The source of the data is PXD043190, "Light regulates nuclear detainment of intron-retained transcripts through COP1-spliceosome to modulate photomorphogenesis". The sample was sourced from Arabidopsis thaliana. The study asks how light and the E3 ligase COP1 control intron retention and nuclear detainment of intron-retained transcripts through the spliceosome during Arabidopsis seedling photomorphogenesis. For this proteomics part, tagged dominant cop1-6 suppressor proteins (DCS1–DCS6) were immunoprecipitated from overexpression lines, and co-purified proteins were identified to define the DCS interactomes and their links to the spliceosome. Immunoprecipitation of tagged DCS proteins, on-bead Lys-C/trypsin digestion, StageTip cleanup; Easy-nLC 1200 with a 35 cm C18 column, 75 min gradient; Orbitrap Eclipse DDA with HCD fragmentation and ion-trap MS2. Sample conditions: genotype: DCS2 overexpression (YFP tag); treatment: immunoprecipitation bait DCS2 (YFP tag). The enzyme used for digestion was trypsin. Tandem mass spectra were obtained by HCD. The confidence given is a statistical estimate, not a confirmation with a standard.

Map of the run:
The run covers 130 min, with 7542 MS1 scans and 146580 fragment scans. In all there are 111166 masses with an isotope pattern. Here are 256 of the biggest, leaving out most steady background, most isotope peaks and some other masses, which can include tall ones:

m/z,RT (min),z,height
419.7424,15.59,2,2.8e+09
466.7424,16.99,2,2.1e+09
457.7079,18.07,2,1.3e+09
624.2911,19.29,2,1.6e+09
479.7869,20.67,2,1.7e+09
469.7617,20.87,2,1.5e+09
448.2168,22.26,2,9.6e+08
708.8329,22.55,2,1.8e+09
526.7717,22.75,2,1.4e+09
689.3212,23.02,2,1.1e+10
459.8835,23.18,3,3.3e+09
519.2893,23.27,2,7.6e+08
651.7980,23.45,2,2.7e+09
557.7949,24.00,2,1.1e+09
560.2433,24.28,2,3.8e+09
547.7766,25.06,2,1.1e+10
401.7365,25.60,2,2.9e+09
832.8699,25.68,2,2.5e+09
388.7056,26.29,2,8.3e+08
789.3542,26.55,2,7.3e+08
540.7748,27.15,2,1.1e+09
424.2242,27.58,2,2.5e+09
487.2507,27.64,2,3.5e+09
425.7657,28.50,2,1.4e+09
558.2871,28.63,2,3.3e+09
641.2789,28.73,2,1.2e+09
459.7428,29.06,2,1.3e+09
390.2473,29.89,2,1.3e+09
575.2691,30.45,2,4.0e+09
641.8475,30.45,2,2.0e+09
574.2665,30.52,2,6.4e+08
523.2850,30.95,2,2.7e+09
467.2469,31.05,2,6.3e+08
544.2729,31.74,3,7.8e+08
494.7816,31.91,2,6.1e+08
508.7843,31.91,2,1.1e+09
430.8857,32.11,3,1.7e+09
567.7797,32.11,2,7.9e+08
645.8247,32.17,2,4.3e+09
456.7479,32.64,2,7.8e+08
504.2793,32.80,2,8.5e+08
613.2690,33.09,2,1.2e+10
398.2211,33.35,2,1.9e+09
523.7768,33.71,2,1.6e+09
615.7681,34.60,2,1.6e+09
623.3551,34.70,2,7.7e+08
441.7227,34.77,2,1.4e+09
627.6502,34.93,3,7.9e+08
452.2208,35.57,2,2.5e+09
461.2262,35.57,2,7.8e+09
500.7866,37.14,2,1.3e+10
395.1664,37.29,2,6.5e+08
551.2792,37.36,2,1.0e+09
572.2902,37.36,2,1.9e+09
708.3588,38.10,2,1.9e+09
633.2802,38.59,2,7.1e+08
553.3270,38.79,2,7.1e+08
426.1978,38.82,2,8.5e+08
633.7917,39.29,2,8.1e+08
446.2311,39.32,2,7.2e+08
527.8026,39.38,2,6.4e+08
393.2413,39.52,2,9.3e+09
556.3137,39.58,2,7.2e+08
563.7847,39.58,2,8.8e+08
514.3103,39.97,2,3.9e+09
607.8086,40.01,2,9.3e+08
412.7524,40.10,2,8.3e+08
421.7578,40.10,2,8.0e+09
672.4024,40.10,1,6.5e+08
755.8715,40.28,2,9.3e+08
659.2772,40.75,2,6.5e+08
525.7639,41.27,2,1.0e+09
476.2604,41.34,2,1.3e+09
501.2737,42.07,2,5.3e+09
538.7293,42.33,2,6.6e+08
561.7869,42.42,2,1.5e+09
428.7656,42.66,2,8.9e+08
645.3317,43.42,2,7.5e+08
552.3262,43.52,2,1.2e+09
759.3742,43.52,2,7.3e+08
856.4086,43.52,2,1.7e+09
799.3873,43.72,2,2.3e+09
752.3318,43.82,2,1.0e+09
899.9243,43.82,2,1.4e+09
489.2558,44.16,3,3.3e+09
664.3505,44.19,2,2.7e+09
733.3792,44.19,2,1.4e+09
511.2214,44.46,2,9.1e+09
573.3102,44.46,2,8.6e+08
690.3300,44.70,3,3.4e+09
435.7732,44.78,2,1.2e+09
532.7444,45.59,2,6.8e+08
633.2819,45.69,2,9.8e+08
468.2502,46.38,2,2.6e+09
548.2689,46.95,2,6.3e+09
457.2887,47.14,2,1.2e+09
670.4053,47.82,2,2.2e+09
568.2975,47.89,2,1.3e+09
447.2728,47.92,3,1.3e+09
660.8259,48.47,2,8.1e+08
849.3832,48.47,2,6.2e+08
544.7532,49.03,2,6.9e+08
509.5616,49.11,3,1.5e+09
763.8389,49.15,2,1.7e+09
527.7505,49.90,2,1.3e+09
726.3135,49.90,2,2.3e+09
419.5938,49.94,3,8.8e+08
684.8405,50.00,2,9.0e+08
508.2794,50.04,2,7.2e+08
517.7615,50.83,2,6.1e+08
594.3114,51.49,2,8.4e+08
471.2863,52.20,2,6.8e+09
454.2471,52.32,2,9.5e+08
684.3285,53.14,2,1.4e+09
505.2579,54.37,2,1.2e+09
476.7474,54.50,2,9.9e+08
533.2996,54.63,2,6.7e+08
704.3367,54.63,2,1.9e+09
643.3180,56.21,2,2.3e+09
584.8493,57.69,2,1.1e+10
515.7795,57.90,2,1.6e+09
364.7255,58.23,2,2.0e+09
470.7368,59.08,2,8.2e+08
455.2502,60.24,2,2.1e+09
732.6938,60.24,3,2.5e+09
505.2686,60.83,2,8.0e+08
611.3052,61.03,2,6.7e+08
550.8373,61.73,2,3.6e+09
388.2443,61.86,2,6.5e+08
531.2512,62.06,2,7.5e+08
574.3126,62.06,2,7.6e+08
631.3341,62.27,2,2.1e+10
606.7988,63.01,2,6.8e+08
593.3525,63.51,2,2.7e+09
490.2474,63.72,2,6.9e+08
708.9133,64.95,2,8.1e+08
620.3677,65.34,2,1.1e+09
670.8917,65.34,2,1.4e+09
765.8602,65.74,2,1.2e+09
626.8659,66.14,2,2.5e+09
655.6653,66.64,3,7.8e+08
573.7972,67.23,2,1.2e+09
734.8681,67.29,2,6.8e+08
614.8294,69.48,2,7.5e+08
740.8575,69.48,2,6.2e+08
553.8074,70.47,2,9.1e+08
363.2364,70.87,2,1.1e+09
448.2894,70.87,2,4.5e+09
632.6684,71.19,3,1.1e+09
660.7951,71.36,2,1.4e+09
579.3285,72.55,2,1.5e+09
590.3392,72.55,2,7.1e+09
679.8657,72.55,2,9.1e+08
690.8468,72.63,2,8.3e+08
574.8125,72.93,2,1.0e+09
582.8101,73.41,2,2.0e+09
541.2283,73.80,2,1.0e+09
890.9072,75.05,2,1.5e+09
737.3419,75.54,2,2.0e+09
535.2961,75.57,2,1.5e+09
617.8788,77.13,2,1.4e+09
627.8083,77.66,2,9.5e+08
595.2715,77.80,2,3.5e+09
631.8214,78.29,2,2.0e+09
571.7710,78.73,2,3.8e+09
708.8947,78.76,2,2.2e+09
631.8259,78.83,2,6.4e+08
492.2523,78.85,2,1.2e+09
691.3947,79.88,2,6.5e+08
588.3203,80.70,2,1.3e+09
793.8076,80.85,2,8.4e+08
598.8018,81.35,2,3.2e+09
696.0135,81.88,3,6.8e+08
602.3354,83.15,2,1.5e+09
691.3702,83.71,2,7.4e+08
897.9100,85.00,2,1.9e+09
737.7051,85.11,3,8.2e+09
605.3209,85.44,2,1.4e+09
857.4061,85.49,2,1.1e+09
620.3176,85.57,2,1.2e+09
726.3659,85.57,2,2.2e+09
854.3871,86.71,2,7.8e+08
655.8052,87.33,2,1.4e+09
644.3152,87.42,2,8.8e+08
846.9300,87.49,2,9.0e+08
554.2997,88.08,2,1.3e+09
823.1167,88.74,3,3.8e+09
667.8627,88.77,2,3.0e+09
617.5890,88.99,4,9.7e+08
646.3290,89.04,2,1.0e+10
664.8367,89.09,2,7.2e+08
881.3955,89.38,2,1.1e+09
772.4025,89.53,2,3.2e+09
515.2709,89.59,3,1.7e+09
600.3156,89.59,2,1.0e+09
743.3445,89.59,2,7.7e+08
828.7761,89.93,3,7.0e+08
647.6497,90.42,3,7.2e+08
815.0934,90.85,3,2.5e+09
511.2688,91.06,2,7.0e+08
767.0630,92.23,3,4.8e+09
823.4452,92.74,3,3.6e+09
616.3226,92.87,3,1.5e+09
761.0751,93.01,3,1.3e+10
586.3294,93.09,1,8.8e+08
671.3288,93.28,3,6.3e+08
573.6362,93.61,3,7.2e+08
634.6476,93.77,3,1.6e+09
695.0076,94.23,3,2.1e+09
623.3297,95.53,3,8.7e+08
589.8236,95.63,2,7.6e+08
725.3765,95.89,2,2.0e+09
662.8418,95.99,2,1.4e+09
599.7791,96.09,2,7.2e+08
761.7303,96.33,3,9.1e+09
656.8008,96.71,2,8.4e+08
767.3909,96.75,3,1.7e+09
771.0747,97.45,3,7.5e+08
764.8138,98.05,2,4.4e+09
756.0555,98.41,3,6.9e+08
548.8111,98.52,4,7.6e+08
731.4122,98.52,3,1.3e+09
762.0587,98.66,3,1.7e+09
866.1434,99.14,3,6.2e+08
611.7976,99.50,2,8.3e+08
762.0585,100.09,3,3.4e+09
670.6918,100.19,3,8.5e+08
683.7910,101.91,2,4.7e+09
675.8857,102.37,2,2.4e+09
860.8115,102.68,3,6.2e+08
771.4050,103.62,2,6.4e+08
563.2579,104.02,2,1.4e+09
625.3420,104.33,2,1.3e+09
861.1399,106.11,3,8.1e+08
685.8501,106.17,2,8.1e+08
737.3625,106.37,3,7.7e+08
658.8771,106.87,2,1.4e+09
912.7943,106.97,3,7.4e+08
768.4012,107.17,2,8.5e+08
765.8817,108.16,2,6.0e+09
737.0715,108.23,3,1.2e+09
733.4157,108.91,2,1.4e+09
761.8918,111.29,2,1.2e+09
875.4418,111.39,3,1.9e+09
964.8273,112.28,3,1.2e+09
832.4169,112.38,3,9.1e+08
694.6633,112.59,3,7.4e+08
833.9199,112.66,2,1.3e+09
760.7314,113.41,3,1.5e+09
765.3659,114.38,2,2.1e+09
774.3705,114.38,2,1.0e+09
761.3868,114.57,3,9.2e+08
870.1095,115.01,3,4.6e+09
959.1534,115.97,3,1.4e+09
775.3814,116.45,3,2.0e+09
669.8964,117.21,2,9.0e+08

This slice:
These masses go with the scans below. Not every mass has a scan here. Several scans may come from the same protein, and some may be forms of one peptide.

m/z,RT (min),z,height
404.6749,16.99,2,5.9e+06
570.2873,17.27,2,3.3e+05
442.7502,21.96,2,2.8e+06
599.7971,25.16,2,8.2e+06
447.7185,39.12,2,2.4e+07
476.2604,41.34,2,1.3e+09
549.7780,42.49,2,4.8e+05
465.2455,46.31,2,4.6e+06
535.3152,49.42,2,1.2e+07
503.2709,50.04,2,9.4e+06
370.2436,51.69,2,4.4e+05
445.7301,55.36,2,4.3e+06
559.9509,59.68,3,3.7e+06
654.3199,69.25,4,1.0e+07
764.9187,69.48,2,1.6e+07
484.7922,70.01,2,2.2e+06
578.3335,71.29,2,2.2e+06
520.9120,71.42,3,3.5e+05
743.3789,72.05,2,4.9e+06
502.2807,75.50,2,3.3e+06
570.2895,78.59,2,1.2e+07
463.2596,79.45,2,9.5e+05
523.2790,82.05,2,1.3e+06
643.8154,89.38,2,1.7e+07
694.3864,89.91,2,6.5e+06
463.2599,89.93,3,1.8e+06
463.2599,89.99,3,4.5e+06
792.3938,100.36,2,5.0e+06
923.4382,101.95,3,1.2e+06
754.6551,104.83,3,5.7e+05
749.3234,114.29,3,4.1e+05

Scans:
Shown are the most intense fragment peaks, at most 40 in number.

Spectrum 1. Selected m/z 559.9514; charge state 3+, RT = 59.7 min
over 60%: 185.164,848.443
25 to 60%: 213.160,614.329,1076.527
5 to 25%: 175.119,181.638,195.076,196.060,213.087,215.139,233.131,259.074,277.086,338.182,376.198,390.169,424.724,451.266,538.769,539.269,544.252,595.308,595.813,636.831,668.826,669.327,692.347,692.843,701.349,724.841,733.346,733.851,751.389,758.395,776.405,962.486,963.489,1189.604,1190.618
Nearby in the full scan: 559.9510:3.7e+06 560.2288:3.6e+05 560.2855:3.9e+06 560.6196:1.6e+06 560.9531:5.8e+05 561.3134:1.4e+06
Candidates:
1. VLEM(+15.99)INNPHYLYR (99%)
Source protein: Serine/threonine-protein phosphatase 2A 65 kDa regulatory subunit A gamma isoform (PP2AA3, Q38951)
Fragment assignments: y1 (175.119); a2 (185.164); b2 (213.160); int(EM(+15.99)-H2O) (259.074); int(EM(+15.99)) (277.086); y2 (338.182); y5^2+ (376.198); int(LEM(+15.99)) (390.169); y6^2+ (424.724); y3 (451.266); y8^2+ (538.769); y8^2+ isotope (539.269); y9^2+ (595.308); y9^2+ isotope (595.813); y4 (614.329); y10-CH4SO^2+ (636.831); y10^2+ (668.826); y10^2+ isotope (669.327); y11-CH4SO^2+ (701.349); y11-NH3^2+ (724.841); y11^2+ (733.346); y11^2+ isotope (733.851); y5 (751.389); y6 (848.443); y7 (962.486); y7 isotope (963.489); y8 (1076.527); y9 (1189.604)

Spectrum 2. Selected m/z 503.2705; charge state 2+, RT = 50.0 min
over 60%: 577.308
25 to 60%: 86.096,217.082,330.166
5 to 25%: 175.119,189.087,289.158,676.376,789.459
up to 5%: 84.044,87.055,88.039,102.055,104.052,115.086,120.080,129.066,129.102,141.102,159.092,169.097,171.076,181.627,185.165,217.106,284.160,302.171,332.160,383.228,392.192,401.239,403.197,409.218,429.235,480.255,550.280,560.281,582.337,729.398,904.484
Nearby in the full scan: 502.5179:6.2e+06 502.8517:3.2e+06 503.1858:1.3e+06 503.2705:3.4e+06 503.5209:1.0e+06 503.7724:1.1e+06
Candidates:
1. TDLVPAYAR (99%)
Source protein: Serine/threonine-protein phosphatase 2A 65 kDa regulatory subunit A gamma isoform (PP2AA3, Q38951)
Fragment assignments: immonium L/I (86.096); immonium D (88.039); int(PA-CO) (141.102); int(PA) (169.097); y1 (175.119); a2 (189.087); b2 (217.082); y5^2+ (289.158); a3 (302.171); b3 (330.166); int(PAY) (332.160); y3-NH3 (392.192); a4 (401.239); int(PAYA) (403.197); y3 (409.218); b4 (429.235); y4 (480.255); y5-NH3 (560.281); y5 (577.308); y6 (676.376); y7 (789.459); y8 (904.484)

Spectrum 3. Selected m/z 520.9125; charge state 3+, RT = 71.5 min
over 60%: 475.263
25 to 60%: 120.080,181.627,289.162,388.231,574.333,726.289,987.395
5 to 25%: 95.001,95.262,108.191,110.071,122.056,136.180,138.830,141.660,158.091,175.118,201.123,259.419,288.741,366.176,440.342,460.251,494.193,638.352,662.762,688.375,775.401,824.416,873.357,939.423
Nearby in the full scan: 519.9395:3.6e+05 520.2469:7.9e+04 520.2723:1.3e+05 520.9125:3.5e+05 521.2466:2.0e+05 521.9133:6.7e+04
Candidates:
1. DIHMDNFNVSVGGR (99%)
Source protein: ABC transporter F family member 3 (ABCF3, Q8H0V6)
Fragment assignments: immonium H (110.071); immonium F (120.080); y1-NH3 (158.091); y1 (175.118); a2 (201.123); y3 (289.162); b3 (366.176); y4 (388.231); y5 (475.263); y6 (574.333); y7 (688.375); b6 (726.289); b7 (873.357); b8 (987.395)

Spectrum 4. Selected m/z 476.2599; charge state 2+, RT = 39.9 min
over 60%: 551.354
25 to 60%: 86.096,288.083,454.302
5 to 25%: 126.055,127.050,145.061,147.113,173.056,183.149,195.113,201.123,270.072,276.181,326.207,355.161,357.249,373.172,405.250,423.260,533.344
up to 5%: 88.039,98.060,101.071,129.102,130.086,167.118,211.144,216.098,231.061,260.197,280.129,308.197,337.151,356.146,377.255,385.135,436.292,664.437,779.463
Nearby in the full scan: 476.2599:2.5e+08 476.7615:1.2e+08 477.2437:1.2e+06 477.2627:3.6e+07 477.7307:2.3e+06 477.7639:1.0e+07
Candidates:
1. SSPEKYIK (55%)
Source protein: Endo-1,4-beta-xylanase 3 (XYN3, F4JG10) (or a close relative), if the peptide is right
Fragment assignments: immonium L/I (86.096); y1-H2O (129.102); y1-NH3 (130.086); y1 (147.113); y2 (260.197); y4^2+ (276.181); y3-H2O (405.250); y3 (423.260); y4-H2O (533.344); y4 (551.354)

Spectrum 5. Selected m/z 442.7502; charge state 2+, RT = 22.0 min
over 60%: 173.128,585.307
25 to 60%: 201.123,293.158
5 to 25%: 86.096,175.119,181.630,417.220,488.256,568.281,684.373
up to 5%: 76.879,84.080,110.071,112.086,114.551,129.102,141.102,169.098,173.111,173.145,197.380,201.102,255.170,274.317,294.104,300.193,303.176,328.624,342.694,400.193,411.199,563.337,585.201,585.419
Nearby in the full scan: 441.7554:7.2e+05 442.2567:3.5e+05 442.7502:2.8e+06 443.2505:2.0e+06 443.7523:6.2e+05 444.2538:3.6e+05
Candidates:
1. LSVGQGAPR (75%)
Source protein: Endo-1,4-beta-xylanase 3 (XYN3, F4JG10), if the peptide is right
Fragment assignments: immonium L/I (86.096); immonium R-NH3 (112.086); int(AP-CO) (141.102); int(AP) (169.098); a2 (173.128); y1 (175.119); b2 (201.123); y6^2+ (293.158); b3 (300.193); y7^2+ (342.694); y6-NH3 (568.281); y6 (585.307); y7 (684.373)

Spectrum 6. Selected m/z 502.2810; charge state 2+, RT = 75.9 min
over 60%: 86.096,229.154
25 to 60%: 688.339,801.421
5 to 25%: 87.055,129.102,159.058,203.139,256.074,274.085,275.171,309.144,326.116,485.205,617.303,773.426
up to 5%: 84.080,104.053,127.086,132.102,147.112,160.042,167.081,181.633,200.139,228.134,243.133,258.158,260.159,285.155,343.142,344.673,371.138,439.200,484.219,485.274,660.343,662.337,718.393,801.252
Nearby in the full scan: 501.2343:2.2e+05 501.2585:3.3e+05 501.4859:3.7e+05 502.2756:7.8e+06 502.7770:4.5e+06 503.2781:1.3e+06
Candidates:
1. TRPFDAILA (95%)
Source protein: Phospho-2-dehydro-3-deoxyheptonate aldolase (At1g22410, Q9SK84)
Fragment assignments: immonium L/I (86.096); y2 (203.139); b2 (258.158); b6^2+ (344.673); b5 (617.303); a6 (660.343); b6 (688.339); a7 (773.426); b7 (801.421)

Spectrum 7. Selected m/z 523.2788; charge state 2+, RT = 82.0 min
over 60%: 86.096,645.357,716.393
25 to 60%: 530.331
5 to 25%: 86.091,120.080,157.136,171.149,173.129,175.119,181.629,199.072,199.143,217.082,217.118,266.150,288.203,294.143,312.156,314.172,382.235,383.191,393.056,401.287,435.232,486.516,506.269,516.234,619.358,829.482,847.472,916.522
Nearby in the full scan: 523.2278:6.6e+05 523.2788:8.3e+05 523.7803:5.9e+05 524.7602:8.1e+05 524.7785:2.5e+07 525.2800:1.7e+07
Candidates:
1. ESLADELLR (99%)
Source protein: ARF guanine-nucleotide exchange factor GNOM (GN, Q42510)
Fragment assignments: immonium L/I (86.096); y1 (175.119); b2-H2O (199.072); b2 (217.082); y2 (288.203); b3-H2O (312.156); b4-H2O (383.191); y3 (401.287); b5 (516.234); y4 (530.331); y5 (645.357); y6 (716.393); y7 (829.482)

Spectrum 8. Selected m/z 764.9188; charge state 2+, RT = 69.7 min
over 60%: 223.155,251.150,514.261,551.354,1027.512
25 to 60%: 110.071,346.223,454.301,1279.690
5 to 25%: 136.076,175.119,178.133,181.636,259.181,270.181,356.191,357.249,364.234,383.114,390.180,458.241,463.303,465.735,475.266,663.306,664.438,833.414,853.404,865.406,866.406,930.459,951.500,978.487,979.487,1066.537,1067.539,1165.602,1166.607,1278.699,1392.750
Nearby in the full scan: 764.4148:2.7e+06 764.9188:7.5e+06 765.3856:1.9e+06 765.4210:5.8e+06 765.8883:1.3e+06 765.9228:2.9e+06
Candidates: unknown

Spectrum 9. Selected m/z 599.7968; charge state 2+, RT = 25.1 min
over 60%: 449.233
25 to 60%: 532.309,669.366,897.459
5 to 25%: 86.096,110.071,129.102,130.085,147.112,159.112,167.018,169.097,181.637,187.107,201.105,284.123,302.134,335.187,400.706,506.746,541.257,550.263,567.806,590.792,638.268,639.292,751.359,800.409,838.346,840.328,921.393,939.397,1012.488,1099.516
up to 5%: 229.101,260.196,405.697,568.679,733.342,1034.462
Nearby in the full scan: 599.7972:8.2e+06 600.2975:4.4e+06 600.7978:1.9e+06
Candidates:
1. VSDPMHGNTIK (99%)
Source protein: Phospho-2-dehydro-3-deoxyheptonate aldolase (At1g22410, Q9SK84)
Fragment assignments: immonium L/I (86.096); immonium H (110.071); y1-H2O (129.102); y1-NH3 (130.085); y1 (147.112); a2 (159.112); b2-H2O (169.097); b2 (187.107); int(PM-CO) (201.105); int(PM) (229.101); y2 (260.196); b3-H2O (284.123); b3 (302.134); y6^2+ (335.187); y7^2+ (400.706); y8^2+ (449.233); y9^2+ (506.746); y5 (532.309); y10-H2O^2+ (541.257); y10^2+ (550.263); parent-H2O^2+ (590.792); int(PMHGNT) (638.268); y6 (669.366); y7 (800.409); b8 (838.346); y8 (897.459); b9-H2O (921.393); b9 (939.397); y9 (1012.488); b10-H2O (1034.462); y10 (1099.516)

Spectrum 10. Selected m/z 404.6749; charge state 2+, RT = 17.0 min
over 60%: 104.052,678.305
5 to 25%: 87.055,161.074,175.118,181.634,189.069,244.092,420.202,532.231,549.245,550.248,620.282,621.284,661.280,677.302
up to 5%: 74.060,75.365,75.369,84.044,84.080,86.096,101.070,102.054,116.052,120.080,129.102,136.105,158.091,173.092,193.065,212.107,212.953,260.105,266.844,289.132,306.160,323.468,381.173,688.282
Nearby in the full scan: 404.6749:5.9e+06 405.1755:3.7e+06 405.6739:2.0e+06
Candidates:
1. MGAENMR (99%)
Source protein: Phospho-2-dehydro-3-deoxyheptonate aldolase (At1g22410, Q9SK84) (or a close relative)
Fragment assignments: immonium E-H2O (84.044); immonium N (87.055); immonium E (102.054); immonium M (104.052); y1-NH3 (158.091); a2 (161.074); y1 (175.118); b2 (189.069); int(EN) (244.092); b3 (260.105); y2-NH3 (289.132); y2 (306.160); y3 (420.202); y4 (549.245); y5 (620.282); y6 (677.302)

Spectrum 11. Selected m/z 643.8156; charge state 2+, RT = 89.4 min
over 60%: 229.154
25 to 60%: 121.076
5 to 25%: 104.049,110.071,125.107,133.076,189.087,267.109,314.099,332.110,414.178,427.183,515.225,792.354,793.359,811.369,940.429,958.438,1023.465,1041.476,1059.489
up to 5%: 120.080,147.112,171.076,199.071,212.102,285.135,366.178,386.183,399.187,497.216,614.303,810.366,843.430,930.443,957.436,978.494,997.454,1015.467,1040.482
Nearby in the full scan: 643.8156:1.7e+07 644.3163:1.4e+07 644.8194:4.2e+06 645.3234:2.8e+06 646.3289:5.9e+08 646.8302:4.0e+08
Candidates:
1. ESDLVEHFTPL (80%)
Source protein: Serine/threonine-protein phosphatase 2A 65 kDa regulatory subunit A gamma isoform (PP2AA3, Q38951), if the peptide is right
Fragment assignments: immonium H (110.071); immonium F (120.080); a2 (189.087); b2-H2O (199.071); y2 (229.154); int(EH) (267.109); int(HF) (285.135); b3-H2O (314.099); b3 (332.110); int(VEH) (366.178); int(HFT) (386.183); int(EHF) (414.178); b4-H2O (427.183); int(EHFT) (515.225); b7-H2O (792.354); b7 (810.366); b8 (957.436); b9-H2O (1040.482)

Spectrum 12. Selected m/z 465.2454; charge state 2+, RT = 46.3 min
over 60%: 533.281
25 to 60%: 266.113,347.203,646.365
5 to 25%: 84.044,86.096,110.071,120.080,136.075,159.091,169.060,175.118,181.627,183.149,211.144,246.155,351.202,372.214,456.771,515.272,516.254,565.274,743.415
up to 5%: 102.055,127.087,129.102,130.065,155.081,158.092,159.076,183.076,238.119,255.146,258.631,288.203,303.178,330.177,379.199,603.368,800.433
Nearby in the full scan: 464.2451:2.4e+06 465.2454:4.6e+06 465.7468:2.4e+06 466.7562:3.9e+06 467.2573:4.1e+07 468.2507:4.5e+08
Candidates:
1. EGPLWTAR (99%)
Source protein: Carotene epsilon-monooxygenase, chloroplastic (CYP97C1, Q6TBX7)
Fragment assignments: immonium E-H2O (84.044); immonium L/I (86.096); a1 (102.055); int(GP-CO) (127.087); int(GP) (155.081); y1-NH3 (158.092); a2 (159.076); immonium W (159.091); b2-H2O (169.060); y1 (175.118); int(PL-CO) (183.149); int(PL) (211.144); y2 (246.155); y4-NH3^2+ (258.631); b3-H2O (266.113); y3-NH3 (330.177); y3 (347.203); y6^2+ (372.214); b4-H2O (379.199); y4-H2O (515.272); y4-NH3 (516.254); y4 (533.281); b5-H2O (565.274); y5 (646.365); y6 (743.415); y7 (800.433)

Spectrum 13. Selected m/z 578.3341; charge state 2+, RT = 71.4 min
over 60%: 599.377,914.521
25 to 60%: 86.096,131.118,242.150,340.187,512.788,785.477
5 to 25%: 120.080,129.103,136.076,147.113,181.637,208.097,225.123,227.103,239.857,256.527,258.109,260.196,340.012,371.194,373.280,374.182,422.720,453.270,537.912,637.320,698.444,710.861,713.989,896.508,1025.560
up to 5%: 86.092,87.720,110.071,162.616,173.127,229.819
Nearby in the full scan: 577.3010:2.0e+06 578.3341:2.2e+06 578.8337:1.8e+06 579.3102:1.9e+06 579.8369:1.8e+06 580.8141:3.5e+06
Candidates:
1. LQESVPELLK (99%)
Source protein: ARF guanine-nucleotide exchange factor GNOM (GN, Q42510)
Fragment assignments: immonium L/I (86.096); y1-H2O (129.103); y1 (147.113); b2-NH3 (225.123); int(PE) (227.103); b2 (242.150); int(QE) (258.109); y2 (260.196); int(PEL) (340.187); b3 (371.194); y3 (373.280); int(PELL) (453.270); y9-H2O^2+ (512.788); y5 (599.377); b6-NH3 (637.320); y6 (698.444); y7 (785.477); y8-H2O (896.508); y8 (914.521); y9-NH3 (1025.560)

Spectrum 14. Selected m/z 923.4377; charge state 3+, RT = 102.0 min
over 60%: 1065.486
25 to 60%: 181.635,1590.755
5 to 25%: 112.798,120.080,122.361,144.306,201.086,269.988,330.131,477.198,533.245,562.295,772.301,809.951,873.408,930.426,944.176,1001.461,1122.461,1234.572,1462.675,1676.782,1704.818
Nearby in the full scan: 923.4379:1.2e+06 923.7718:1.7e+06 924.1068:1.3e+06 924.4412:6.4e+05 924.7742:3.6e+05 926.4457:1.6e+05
Candidates:
1. AEEFLPERFDIDGAIPNETNTDFK (90%)
Source protein: Carotene epsilon-monooxygenase, chloroplastic (CYP97C1, Q6TBX7)
Fragment assignments: immonium F (120.080); b2 (201.086); b3 (330.131); b4 (477.198); y9^2+ (533.245); y9 (1065.486); b10 (1234.572); b12 (1462.675); b14 (1590.755)

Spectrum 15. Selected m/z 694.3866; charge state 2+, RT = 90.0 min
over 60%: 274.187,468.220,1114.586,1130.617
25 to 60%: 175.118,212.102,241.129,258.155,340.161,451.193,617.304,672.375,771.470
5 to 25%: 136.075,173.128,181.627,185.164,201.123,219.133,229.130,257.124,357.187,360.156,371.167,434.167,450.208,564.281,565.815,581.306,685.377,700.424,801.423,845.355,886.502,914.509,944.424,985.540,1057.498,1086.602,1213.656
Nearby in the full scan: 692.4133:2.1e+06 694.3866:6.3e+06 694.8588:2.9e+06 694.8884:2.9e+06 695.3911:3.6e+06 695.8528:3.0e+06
Compared with scan 6, this peptide measures about 384.21 Da heavier. Recurring here: that scan's b2, b5 and b7.
Candidates:
1. TRPFDAILAEVR (99%)
Source protein: Phospho-2-dehydro-3-deoxyheptonate aldolase (At1g22410, Q9SK84)
Fragment assignments: y1 (175.118); b2-NH3 (241.129); b2 (258.155); y2 (274.187); int(PFD) (360.156); y10^2+ (565.815); b5 (617.304); parent-H2O^2+ (685.377); y6 (700.424); y7 (771.470); b7 (801.423); y8 (886.502); b8 (914.509); b9 (985.540); b10 (1114.586); y10 (1130.617); b11 (1213.656)

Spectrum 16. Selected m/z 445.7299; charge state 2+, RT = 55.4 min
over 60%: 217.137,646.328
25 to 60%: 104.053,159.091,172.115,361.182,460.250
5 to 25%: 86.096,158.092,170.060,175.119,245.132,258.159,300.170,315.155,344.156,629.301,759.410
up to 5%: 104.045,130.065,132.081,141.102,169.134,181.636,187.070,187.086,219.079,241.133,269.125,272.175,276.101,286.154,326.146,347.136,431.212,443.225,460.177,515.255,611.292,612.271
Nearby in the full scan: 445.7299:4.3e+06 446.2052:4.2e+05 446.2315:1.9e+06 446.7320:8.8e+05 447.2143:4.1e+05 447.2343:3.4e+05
Candidates:
1. MIWVGER (50%)
2. MLWVGER (50%)
Source protein: Phospho-2-dehydro-3-deoxyheptonate aldolase (At1g22410, Q9SK84)
Fragment assignments (top candidate): immonium L/I (86.096); immonium M (104.053); y1-NH3 (158.092); immonium W (159.091); y1 (175.119); int(GE) (187.070); a2 (217.137); b2 (245.132); int(WV-CO) (258.159); int(IW-CO) (272.175); int(WV) (286.154); int(IW) (300.170); y5-NH3^2+ (315.155); y3-NH3 (344.156); y3 (361.182); b3 (431.212); y4-NH3 (443.225); y4 (460.250); y5-NH3 (629.301); y5 (646.328); y6 (759.410)

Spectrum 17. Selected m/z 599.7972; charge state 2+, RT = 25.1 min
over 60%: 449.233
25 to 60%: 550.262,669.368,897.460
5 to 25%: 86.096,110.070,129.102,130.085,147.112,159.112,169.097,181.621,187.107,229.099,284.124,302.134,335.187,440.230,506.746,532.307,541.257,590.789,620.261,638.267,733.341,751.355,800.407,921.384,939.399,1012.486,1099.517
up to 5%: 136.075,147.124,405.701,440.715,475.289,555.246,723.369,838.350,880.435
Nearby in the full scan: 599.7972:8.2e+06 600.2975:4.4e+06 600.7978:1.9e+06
The same precursor as scan 9 and at about the same time. Recurring here: that scan's y6^2+, y7, y8, y8^2+, y9, y9^2+, y10 and y10^2+.
Candidates:
1. VSDPMHGNTIK (99%)
Source protein: Phospho-2-dehydro-3-deoxyheptonate aldolase (At1g22410, Q9SK84)
Fragment assignments: immonium L/I (86.096); immonium H (110.070); y1-H2O (129.102); y1-NH3 (130.085); y1 (147.112); a2 (159.112); b2-H2O (169.097); b2 (187.107); int(PM) (229.099); b3-H2O (284.124); b3 (302.134); y6^2+ (335.187); y8-H2O^2+ (440.230); y8-NH3^2+ (440.715); y8^2+ (449.233); y4 (475.289); y9^2+ (506.746); y5 (532.307); y10-H2O^2+ (541.257); y10^2+ (550.262); parent-H2O^2+ (590.789); int(PMHGNT) (638.267); y6 (669.368); y7 (800.407); b8 (838.350); y8-NH3 (880.435); y8 (897.460); b9-H2O (921.384); b9 (939.399); y9 (1012.486); y10 (1099.517)

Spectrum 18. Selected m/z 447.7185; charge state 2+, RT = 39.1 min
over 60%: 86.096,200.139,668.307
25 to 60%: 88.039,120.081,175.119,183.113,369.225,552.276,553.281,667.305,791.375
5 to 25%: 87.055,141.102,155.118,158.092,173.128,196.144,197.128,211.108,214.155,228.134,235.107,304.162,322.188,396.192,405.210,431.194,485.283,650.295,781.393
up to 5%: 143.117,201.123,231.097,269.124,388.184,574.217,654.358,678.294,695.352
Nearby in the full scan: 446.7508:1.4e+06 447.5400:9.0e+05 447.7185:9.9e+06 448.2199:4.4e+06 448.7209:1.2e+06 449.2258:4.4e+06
Candidates:
1. NLDFTER (99%)
Source protein: Phospho-2-dehydro-3-deoxyheptonate aldolase (At1g22410, Q9SK84)
Fragment assignments: immonium L/I (86.096); a1 (87.055); immonium D (88.039); immonium F (120.081); y1-NH3 (158.092); y1 (175.119); a2 (200.139); b2-NH3 (211.108); b2 (228.134); int(TE) (231.097); y2 (304.162); y3-NH3 (388.184); y3 (405.210); y4 (552.276); y5 (667.305)

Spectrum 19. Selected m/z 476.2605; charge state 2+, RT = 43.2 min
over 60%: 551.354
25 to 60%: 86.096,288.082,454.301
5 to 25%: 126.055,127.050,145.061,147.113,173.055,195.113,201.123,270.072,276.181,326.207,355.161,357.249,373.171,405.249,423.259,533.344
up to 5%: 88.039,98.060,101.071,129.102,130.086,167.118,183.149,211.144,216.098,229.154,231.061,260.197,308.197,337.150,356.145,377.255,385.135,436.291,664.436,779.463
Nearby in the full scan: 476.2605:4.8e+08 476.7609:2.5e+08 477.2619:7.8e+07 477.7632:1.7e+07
Candidates:
1. SSPEKYIK (50%)
Source protein: Endo-1,4-beta-xylanase 3 (XYN3, F4JG10) (or a close relative), if the peptide is right
Fragment assignments: immonium L/I (86.096); y1-H2O (129.102); y1-NH3 (130.086); y1 (147.113); y2 (260.197); y4^2+ (276.181); y3-H2O (405.249); y3 (423.259); y4-H2O (533.344); y4 (551.354)

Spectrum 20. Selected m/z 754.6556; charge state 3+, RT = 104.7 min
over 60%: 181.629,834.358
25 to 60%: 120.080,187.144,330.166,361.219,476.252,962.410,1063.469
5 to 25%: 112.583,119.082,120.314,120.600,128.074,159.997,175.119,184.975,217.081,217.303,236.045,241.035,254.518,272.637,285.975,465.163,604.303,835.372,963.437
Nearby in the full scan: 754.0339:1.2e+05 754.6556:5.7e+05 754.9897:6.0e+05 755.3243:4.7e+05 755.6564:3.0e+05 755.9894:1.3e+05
Candidates:
1. TDIMSM(+15.99)FEDLTQDDQDSVR (60%)
2. TDIM(+15.99)SMFEDLTQDDQDSVR (40%)
Source protein: Serine/threonine-protein phosphatase 2A 65 kDa regulatory subunit A gamma isoform (PP2AA3, Q38951)
Fragment assignments (top candidate): immonium F (120.080); y1 (175.119); b2 (217.081); b3 (330.166); y3 (361.219); y4 (476.252); y5 (604.303); y7 (834.358); y8 (962.410); y9 (1063.469)

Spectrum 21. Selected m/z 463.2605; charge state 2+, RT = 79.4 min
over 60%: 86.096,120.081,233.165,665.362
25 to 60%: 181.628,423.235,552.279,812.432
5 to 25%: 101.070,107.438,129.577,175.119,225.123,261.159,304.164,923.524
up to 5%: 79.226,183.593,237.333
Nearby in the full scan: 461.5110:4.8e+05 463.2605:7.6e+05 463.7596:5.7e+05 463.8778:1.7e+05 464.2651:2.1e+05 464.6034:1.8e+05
Candidates:
1. LFLETFR (98%)
Source protein: ARF guanine-nucleotide exchange factor GNOM (GN, Q42510)
Fragment assignments: immonium L/I (86.096); immonium F (120.081); y1 (175.119); a2 (233.165); b2 (261.159); y3 (423.235); y4 (552.279); y5 (665.362); y6 (812.432)

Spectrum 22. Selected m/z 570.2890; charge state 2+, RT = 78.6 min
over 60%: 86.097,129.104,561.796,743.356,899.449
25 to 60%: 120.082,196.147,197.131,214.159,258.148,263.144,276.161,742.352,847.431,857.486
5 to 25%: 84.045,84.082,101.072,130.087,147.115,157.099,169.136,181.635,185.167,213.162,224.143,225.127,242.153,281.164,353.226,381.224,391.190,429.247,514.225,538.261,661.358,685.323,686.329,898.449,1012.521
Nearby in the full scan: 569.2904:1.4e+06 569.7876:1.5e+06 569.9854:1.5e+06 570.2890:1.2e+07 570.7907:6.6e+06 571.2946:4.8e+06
Candidates:
1. QLGVGFFDEK (99%)
Source protein: Serine/threonine-protein phosphatase 2A 65 kDa regulatory subunit A gamma isoform (PP2AA3, Q38951)
Fragment assignments: immonium E-H2O (84.045); immonium K-NH3 (84.082); immonium L/I (86.097); a1 (101.072); immonium F (120.082); y1-H2O (129.104); y1-NH3 (130.087); y1 (147.115); a2 (214.159); b2-H2O (224.143); b2-NH3 (225.127); b2 (242.153); y2-H2O (258.148); y2 (276.161); b3-H2O (281.164); b4-NH3 (381.224); y3 (391.190); y4 (538.261); parent-NH3^2+ (561.796); y5 (685.323); y6 (742.352); y8 (898.449)

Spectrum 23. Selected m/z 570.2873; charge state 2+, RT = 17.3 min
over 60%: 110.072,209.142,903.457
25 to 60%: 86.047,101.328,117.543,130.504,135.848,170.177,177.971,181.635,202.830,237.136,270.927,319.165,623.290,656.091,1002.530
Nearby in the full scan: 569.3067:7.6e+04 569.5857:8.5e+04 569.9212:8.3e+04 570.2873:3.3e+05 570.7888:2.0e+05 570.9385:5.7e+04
Candidates:
1. HVEQEVVGDK (80%)
Source protein: ABC transporter F family member 3 (ABCF3, Q8H0V6), if the peptide is right
Fragment assignments: immonium H (110.072); a2 (209.142); b2 (237.136); y3 (319.165); b5 (623.290); y8 (903.457); y9 (1002.530)

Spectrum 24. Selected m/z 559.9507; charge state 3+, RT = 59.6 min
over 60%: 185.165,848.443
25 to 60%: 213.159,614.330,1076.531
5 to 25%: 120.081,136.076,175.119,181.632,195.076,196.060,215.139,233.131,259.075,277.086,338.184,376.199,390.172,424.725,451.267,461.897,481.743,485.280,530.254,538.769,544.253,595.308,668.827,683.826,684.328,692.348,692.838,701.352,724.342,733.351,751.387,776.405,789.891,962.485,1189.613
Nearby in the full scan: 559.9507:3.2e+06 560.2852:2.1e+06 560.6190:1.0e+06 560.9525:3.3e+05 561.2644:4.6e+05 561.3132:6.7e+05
The same precursor as scan 1 and at about the same time. Recurring here: that scan's y6^2+, y7, y8, y8^2+, y9, y9^2+, y10^2+ and y11^2+.
Candidates:
1. VLEM(+15.99)INNPHYLYR (99%)
Source protein: Serine/threonine-protein phosphatase 2A 65 kDa regulatory subunit A gamma isoform (PP2AA3, Q38951)
Fragment assignments: immonium Y (136.076); y1 (175.119); a2 (185.165); b2 (213.159); int(EM(+15.99)-H2O) (259.075); int(EM(+15.99)) (277.086); y2 (338.184); y5^2+ (376.199); int(LEM(+15.99)) (390.172); y6^2+ (424.725); y3 (451.267); y7^2+ (481.743); y8-NH3^2+ (530.254); y8^2+ (538.769); y9^2+ (595.308); y4 (614.330); y10^2+ (668.827); y11-CH4SO^2+ (701.352); y11-H2O^2+ (724.342); y11^2+ (733.351); y5 (751.387); y12^2+ (789.891); y6 (848.443); y7 (962.485); y8 (1076.531); y9 (1189.613)

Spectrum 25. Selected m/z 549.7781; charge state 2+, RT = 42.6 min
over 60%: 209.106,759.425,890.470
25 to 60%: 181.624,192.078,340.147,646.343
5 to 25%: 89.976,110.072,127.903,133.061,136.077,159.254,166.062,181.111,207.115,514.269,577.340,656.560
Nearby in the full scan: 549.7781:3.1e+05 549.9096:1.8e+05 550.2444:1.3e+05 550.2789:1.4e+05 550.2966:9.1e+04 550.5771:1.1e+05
Candidates:
1. AHMIWVGER (50%)
2. AHMLWVGER (50%)
Source protein: Phospho-2-dehydro-3-deoxyheptonate aldolase (At1g22410, Q9SK84)
Fragment assignments (top candidate): immonium H (110.072); a2 (181.111); b2 (209.106); b3 (340.147); y8^2+ (514.269); y5 (646.343); y6 (759.425); y7 (890.470)

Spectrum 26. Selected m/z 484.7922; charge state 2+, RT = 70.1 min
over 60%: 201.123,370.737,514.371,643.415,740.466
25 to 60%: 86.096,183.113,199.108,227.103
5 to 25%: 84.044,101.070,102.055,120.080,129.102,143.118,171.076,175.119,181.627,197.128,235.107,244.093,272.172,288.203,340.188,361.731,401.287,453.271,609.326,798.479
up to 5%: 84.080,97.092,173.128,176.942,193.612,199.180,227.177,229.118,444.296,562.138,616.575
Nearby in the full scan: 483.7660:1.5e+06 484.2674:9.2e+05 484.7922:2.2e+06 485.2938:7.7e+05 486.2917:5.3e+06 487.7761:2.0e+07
Candidates:
1. DLPEILLR (99%)
Source protein: Uncharacterized protein (AXX17_At5g41380, A0A178UCT3)
Fragment assignments: immonium E-H2O (84.044); immonium L/I (86.096); immonium E (102.055); y1 (175.119); int(PE-CO) (199.108); int(IL-CO) (199.180); a2 (201.123); int(PE) (227.103); int(IL) (227.177); b2 (229.118); y2 (288.203); int(LPE) (340.188); y6-H2O^2+ (361.731); y6^2+ (370.737); y3 (401.287); int(LPEI) (453.271); y4 (514.371); y5 (643.415); y6 (740.466)

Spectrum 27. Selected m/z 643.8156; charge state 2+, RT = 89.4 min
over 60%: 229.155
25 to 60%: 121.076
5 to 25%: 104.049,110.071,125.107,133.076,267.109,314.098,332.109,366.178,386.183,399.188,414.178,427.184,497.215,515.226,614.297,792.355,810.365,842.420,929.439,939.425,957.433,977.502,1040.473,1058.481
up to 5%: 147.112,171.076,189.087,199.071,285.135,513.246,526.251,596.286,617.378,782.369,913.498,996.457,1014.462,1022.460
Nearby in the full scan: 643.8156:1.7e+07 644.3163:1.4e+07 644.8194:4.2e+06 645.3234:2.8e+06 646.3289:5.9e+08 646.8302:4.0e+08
Candidates:
1. ESDLVEHFTPL (85%)
Source protein: Serine/threonine-protein phosphatase 2A 65 kDa regulatory subunit A gamma isoform (PP2AA3, Q38951)
Fragment assignments: immonium H (110.071); a2 (189.087); b2-H2O (199.071); y2 (229.155); int(EH) (267.109); int(HF) (285.135); b3-H2O (314.098); b3 (332.109); int(VEH) (366.178); int(HFT) (386.183); int(EHF) (414.178); b4-H2O (427.184); int(VEHF) (513.246); int(EHFT) (515.226); b5-H2O (526.251); a7 (782.369); b7-H2O (792.355); b7 (810.365); a8 (929.439); b8-H2O (939.425); b8 (957.433); b9-H2O (1040.473); b9 (1058.481)

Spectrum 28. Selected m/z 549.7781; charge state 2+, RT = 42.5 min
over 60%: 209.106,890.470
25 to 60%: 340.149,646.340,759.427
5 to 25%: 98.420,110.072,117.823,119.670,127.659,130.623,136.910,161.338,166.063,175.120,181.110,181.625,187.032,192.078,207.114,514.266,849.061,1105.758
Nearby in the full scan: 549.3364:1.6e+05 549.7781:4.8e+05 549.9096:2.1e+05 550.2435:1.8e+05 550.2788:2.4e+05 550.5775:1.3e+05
Candidates:
1. AHMIWVGER (50%)
2. AHMLWVGER (50%)
Source protein: Phospho-2-dehydro-3-deoxyheptonate aldolase (At1g22410, Q9SK84)
Fragment assignments (top candidate): immonium H (110.072); y1 (175.120); a2 (181.110); b2 (209.106); b3 (340.149); y8^2+ (514.266); y5 (646.340); y6 (759.427); y7 (890.470)

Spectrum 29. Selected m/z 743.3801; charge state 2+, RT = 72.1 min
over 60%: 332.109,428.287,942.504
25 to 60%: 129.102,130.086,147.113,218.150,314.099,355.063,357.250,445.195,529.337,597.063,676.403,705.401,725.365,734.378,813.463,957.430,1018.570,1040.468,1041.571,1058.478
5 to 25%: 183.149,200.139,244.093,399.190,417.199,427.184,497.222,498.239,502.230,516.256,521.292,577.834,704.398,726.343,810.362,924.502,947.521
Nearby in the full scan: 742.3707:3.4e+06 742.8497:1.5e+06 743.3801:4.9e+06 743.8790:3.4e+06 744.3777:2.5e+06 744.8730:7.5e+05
Compared with scan 27, the neutral mass is about 199.13 Da heavier. Shared peaks include scan 27's b3, b7, b8 and b9. Moved by the same mass: that scan's y2 to 428.287 (y4 here).
Candidates:
1. ESDLVEHFTPLAK (99%)
Source protein: Serine/threonine-protein phosphatase 2A 65 kDa regulatory subunit A gamma isoform (PP2AA3, Q38951)
Fragment assignments: y1-H2O (129.102); y1-NH3 (130.086); y1 (147.113); y2-H2O (200.139); y2 (218.150); b3-H2O (314.099); b3 (332.109); a4 (417.199); b4-H2O (427.184); y4 (428.287); b4 (445.195); y9^2+ (521.292); y5 (529.337); y10^2+ (577.834); y6 (676.403); parent-H2O^2+ (734.378); b7 (810.362); y7 (813.463); y8-H2O (924.502); y8 (942.504); b8 (957.430); b9-H2O (1040.468); y9 (1041.571); b9 (1058.478)

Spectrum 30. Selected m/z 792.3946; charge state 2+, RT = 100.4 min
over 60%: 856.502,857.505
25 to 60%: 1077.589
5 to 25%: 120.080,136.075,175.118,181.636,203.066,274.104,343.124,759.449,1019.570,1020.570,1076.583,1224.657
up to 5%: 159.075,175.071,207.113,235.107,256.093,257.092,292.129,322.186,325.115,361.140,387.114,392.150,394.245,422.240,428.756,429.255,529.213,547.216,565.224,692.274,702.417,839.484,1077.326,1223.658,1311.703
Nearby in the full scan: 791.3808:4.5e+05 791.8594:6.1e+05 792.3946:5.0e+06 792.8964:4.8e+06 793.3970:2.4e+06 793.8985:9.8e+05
Candidates:
1. SDASFGYPGGPLLFR (99%)
Source protein: ABC transporter F family member 3 (ABCF3, Q8H0V6)
Fragment assignments: immonium F (120.080); immonium Y (136.075); int(AS) (159.075); a2 (175.071); y1 (175.118); b2 (203.066); int(SF-CO) (207.113); int(SF) (235.107); b3-H2O (256.093); b3 (274.104); int(SFG) (292.129); y2 (322.186); b4-H2O (343.124); b4 (361.140); int(PGGPL) (422.240); y8^2+ (428.756); y8^2+ isotope (429.255); b6-H2O (547.216); b6 (565.224); y6 (702.417); y7 (759.449); y8-NH3 (839.484); y8 (856.502); y9 (1019.570); y10 (1076.583); y11 (1223.658)

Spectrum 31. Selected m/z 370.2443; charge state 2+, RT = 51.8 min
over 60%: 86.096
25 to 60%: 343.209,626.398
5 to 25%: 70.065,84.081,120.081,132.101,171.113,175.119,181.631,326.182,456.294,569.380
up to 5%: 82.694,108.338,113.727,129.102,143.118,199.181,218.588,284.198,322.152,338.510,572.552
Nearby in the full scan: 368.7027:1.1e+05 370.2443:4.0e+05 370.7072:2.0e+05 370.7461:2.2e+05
Candidates:
1. LGLLPAR (99%)
Source protein: ARF guanine-nucleotide exchange factor GNOM (GN, Q42510)
Fragment assignments: immonium P (70.065); immonium L/I (86.096); a2 (143.118); b2 (171.113); y1 (175.119); b3 (284.198); y3-NH3 (326.182); y3 (343.209); y4 (456.294); y5 (569.380); y6 (626.398)

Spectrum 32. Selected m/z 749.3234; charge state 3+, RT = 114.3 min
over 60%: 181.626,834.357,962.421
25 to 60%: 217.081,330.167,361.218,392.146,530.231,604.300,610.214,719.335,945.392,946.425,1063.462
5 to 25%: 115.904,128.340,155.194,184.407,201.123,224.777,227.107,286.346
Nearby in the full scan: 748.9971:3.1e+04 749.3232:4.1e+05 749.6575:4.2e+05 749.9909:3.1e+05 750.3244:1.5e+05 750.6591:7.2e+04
Candidates:
1. TDIMSMFEDLTQDDQDSVR (90%)
Source protein: Serine/threonine-protein phosphatase 2A 65 kDa regulatory subunit A gamma isoform (PP2AA3, Q38951)
Fragment assignments: b2 (217.081); b3 (330.167); y3 (361.218); int(FED) (392.146); b5-H2O (530.231); y5 (604.300); y6 (719.335); y7 (834.357); y8-NH3 (945.392); y8 (962.421); y9 (1063.462)

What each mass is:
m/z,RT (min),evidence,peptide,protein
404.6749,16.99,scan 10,MGAENMR,Phospho-2-dehydro-3-deoxyheptonate aldolase (Q9SK84) (or a close relative)
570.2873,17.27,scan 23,HVEQEVVGDK (uncertain),"ABCF3, if the peptide is right"
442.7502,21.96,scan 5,LSVGQGAPR (uncertain),"XYN3, if the peptide is right"
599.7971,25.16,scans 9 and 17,VSDPMHGNTIK,Phospho-2-dehydro-3-deoxyheptonate aldolase (Q9SK84)
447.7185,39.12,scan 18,NLDFTER,Phospho-2-dehydro-3-deoxyheptonate aldolase (Q9SK84)
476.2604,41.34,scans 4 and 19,SSPEKYIK (uncertain),"XYN3 (or a close relative), if the peptide is right"
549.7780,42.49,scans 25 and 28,AHMIWVGER (I or L uncertain),Phospho-2-dehydro-3-deoxyheptonate aldolase (Q9SK84)
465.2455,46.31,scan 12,EGPLWTAR,CYP97C1
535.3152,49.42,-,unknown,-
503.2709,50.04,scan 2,TDLVPAYAR,PP2AA3
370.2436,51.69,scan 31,LGLLPAR,GN
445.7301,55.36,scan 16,MIWVGER (I or L uncertain),Phospho-2-dehydro-3-deoxyheptonate aldolase (Q9SK84)
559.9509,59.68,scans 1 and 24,VLEM(+15.99)INNPHYLYR,PP2AA3
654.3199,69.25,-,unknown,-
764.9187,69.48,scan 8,unknown,-
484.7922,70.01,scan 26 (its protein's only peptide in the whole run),DLPEILLR,Uncharacterized protein (A0A178UCT3) (rests on one peptide)
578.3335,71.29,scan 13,LQESVPELLK,GN
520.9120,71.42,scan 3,DIHMDNFNVSVGGR,ABCF3
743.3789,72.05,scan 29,ESDLVEHFTPLAK,PP2AA3
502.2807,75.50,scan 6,TRPFDAILA,Phospho-2-dehydro-3-deoxyheptonate aldolase (Q9SK84)
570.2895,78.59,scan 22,QLGVGFFDEK,PP2AA3
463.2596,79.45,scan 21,LFLETFR,GN
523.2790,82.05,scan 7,ESLADELLR,GN
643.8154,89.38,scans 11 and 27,ESDLVEHFTPL,PP2AA3
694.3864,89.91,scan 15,TRPFDAILAEVR,Phospho-2-dehydro-3-deoxyheptonate aldolase (Q9SK84)
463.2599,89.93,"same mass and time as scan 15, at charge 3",TRPFDAILAEVR,Phospho-2-dehydro-3-deoxyheptonate aldolase (Q9SK84)
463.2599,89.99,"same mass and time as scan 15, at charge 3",TRPFDAILAEVR,Phospho-2-dehydro-3-deoxyheptonate aldolase (Q9SK84)
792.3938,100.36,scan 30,SDASFGYPGGPLLFR,ABCF3
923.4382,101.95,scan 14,AEEFLPERFDIDGAIPNETNTDFK,CYP97C1
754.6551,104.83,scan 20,TDIMSM(+15.99)FEDLTQDDQDSVR (site uncertain),PP2AA3
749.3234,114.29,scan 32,TDIMSMFEDLTQDDQDSVR,PP2AA3

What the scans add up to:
- Scans 1, 2, 20, 22, 24, 27, 29 and 32: 6 peptides of Serine/threonine-protein phosphatase 2A 65 kDa regulatory subunit A gamma isoform (PP2AA3, Q38951). These scans cover residues 119-131, 201-219, 279-287, 427-436 and 480-492 of its 587 residues. Scan 11 may belong here too.
- Scans 3 and 30: 2 peptides of ABC transporter F family member 3 (ABCF3, Q8H0V6). These scans cover residues 174-187 and 507-521 of its 715 residues. Scan 23 may belong here too.
- Scans 6, 9, 10, 15, 16, 17, 18, 25 and 28: 7 peptides of Phospho-2-dehydro-3-deoxyheptonate aldolase (At1g22410, Q9SK84). These scans cover residues 256-262, 330-338, 392-398, 418-428 and 435-446 of its 527 residues. 1 of the peptides could also come from a close relative.
- Scans 7, 13, 21 and 31: 4 peptides of ARF guanine-nucleotide exchange factor GNOM (GN, Q42510). These scans cover residues 648-654, 904-910, 1095-1103 and 1372-1381 of its 1451 residues.
- Scans 12 and 14: 2 peptides of Carotene epsilon-monooxygenase, chloroplastic (CYP97C1, Q6TBX7). These scans cover residues 161-168 and 453-476 of its 539 residues.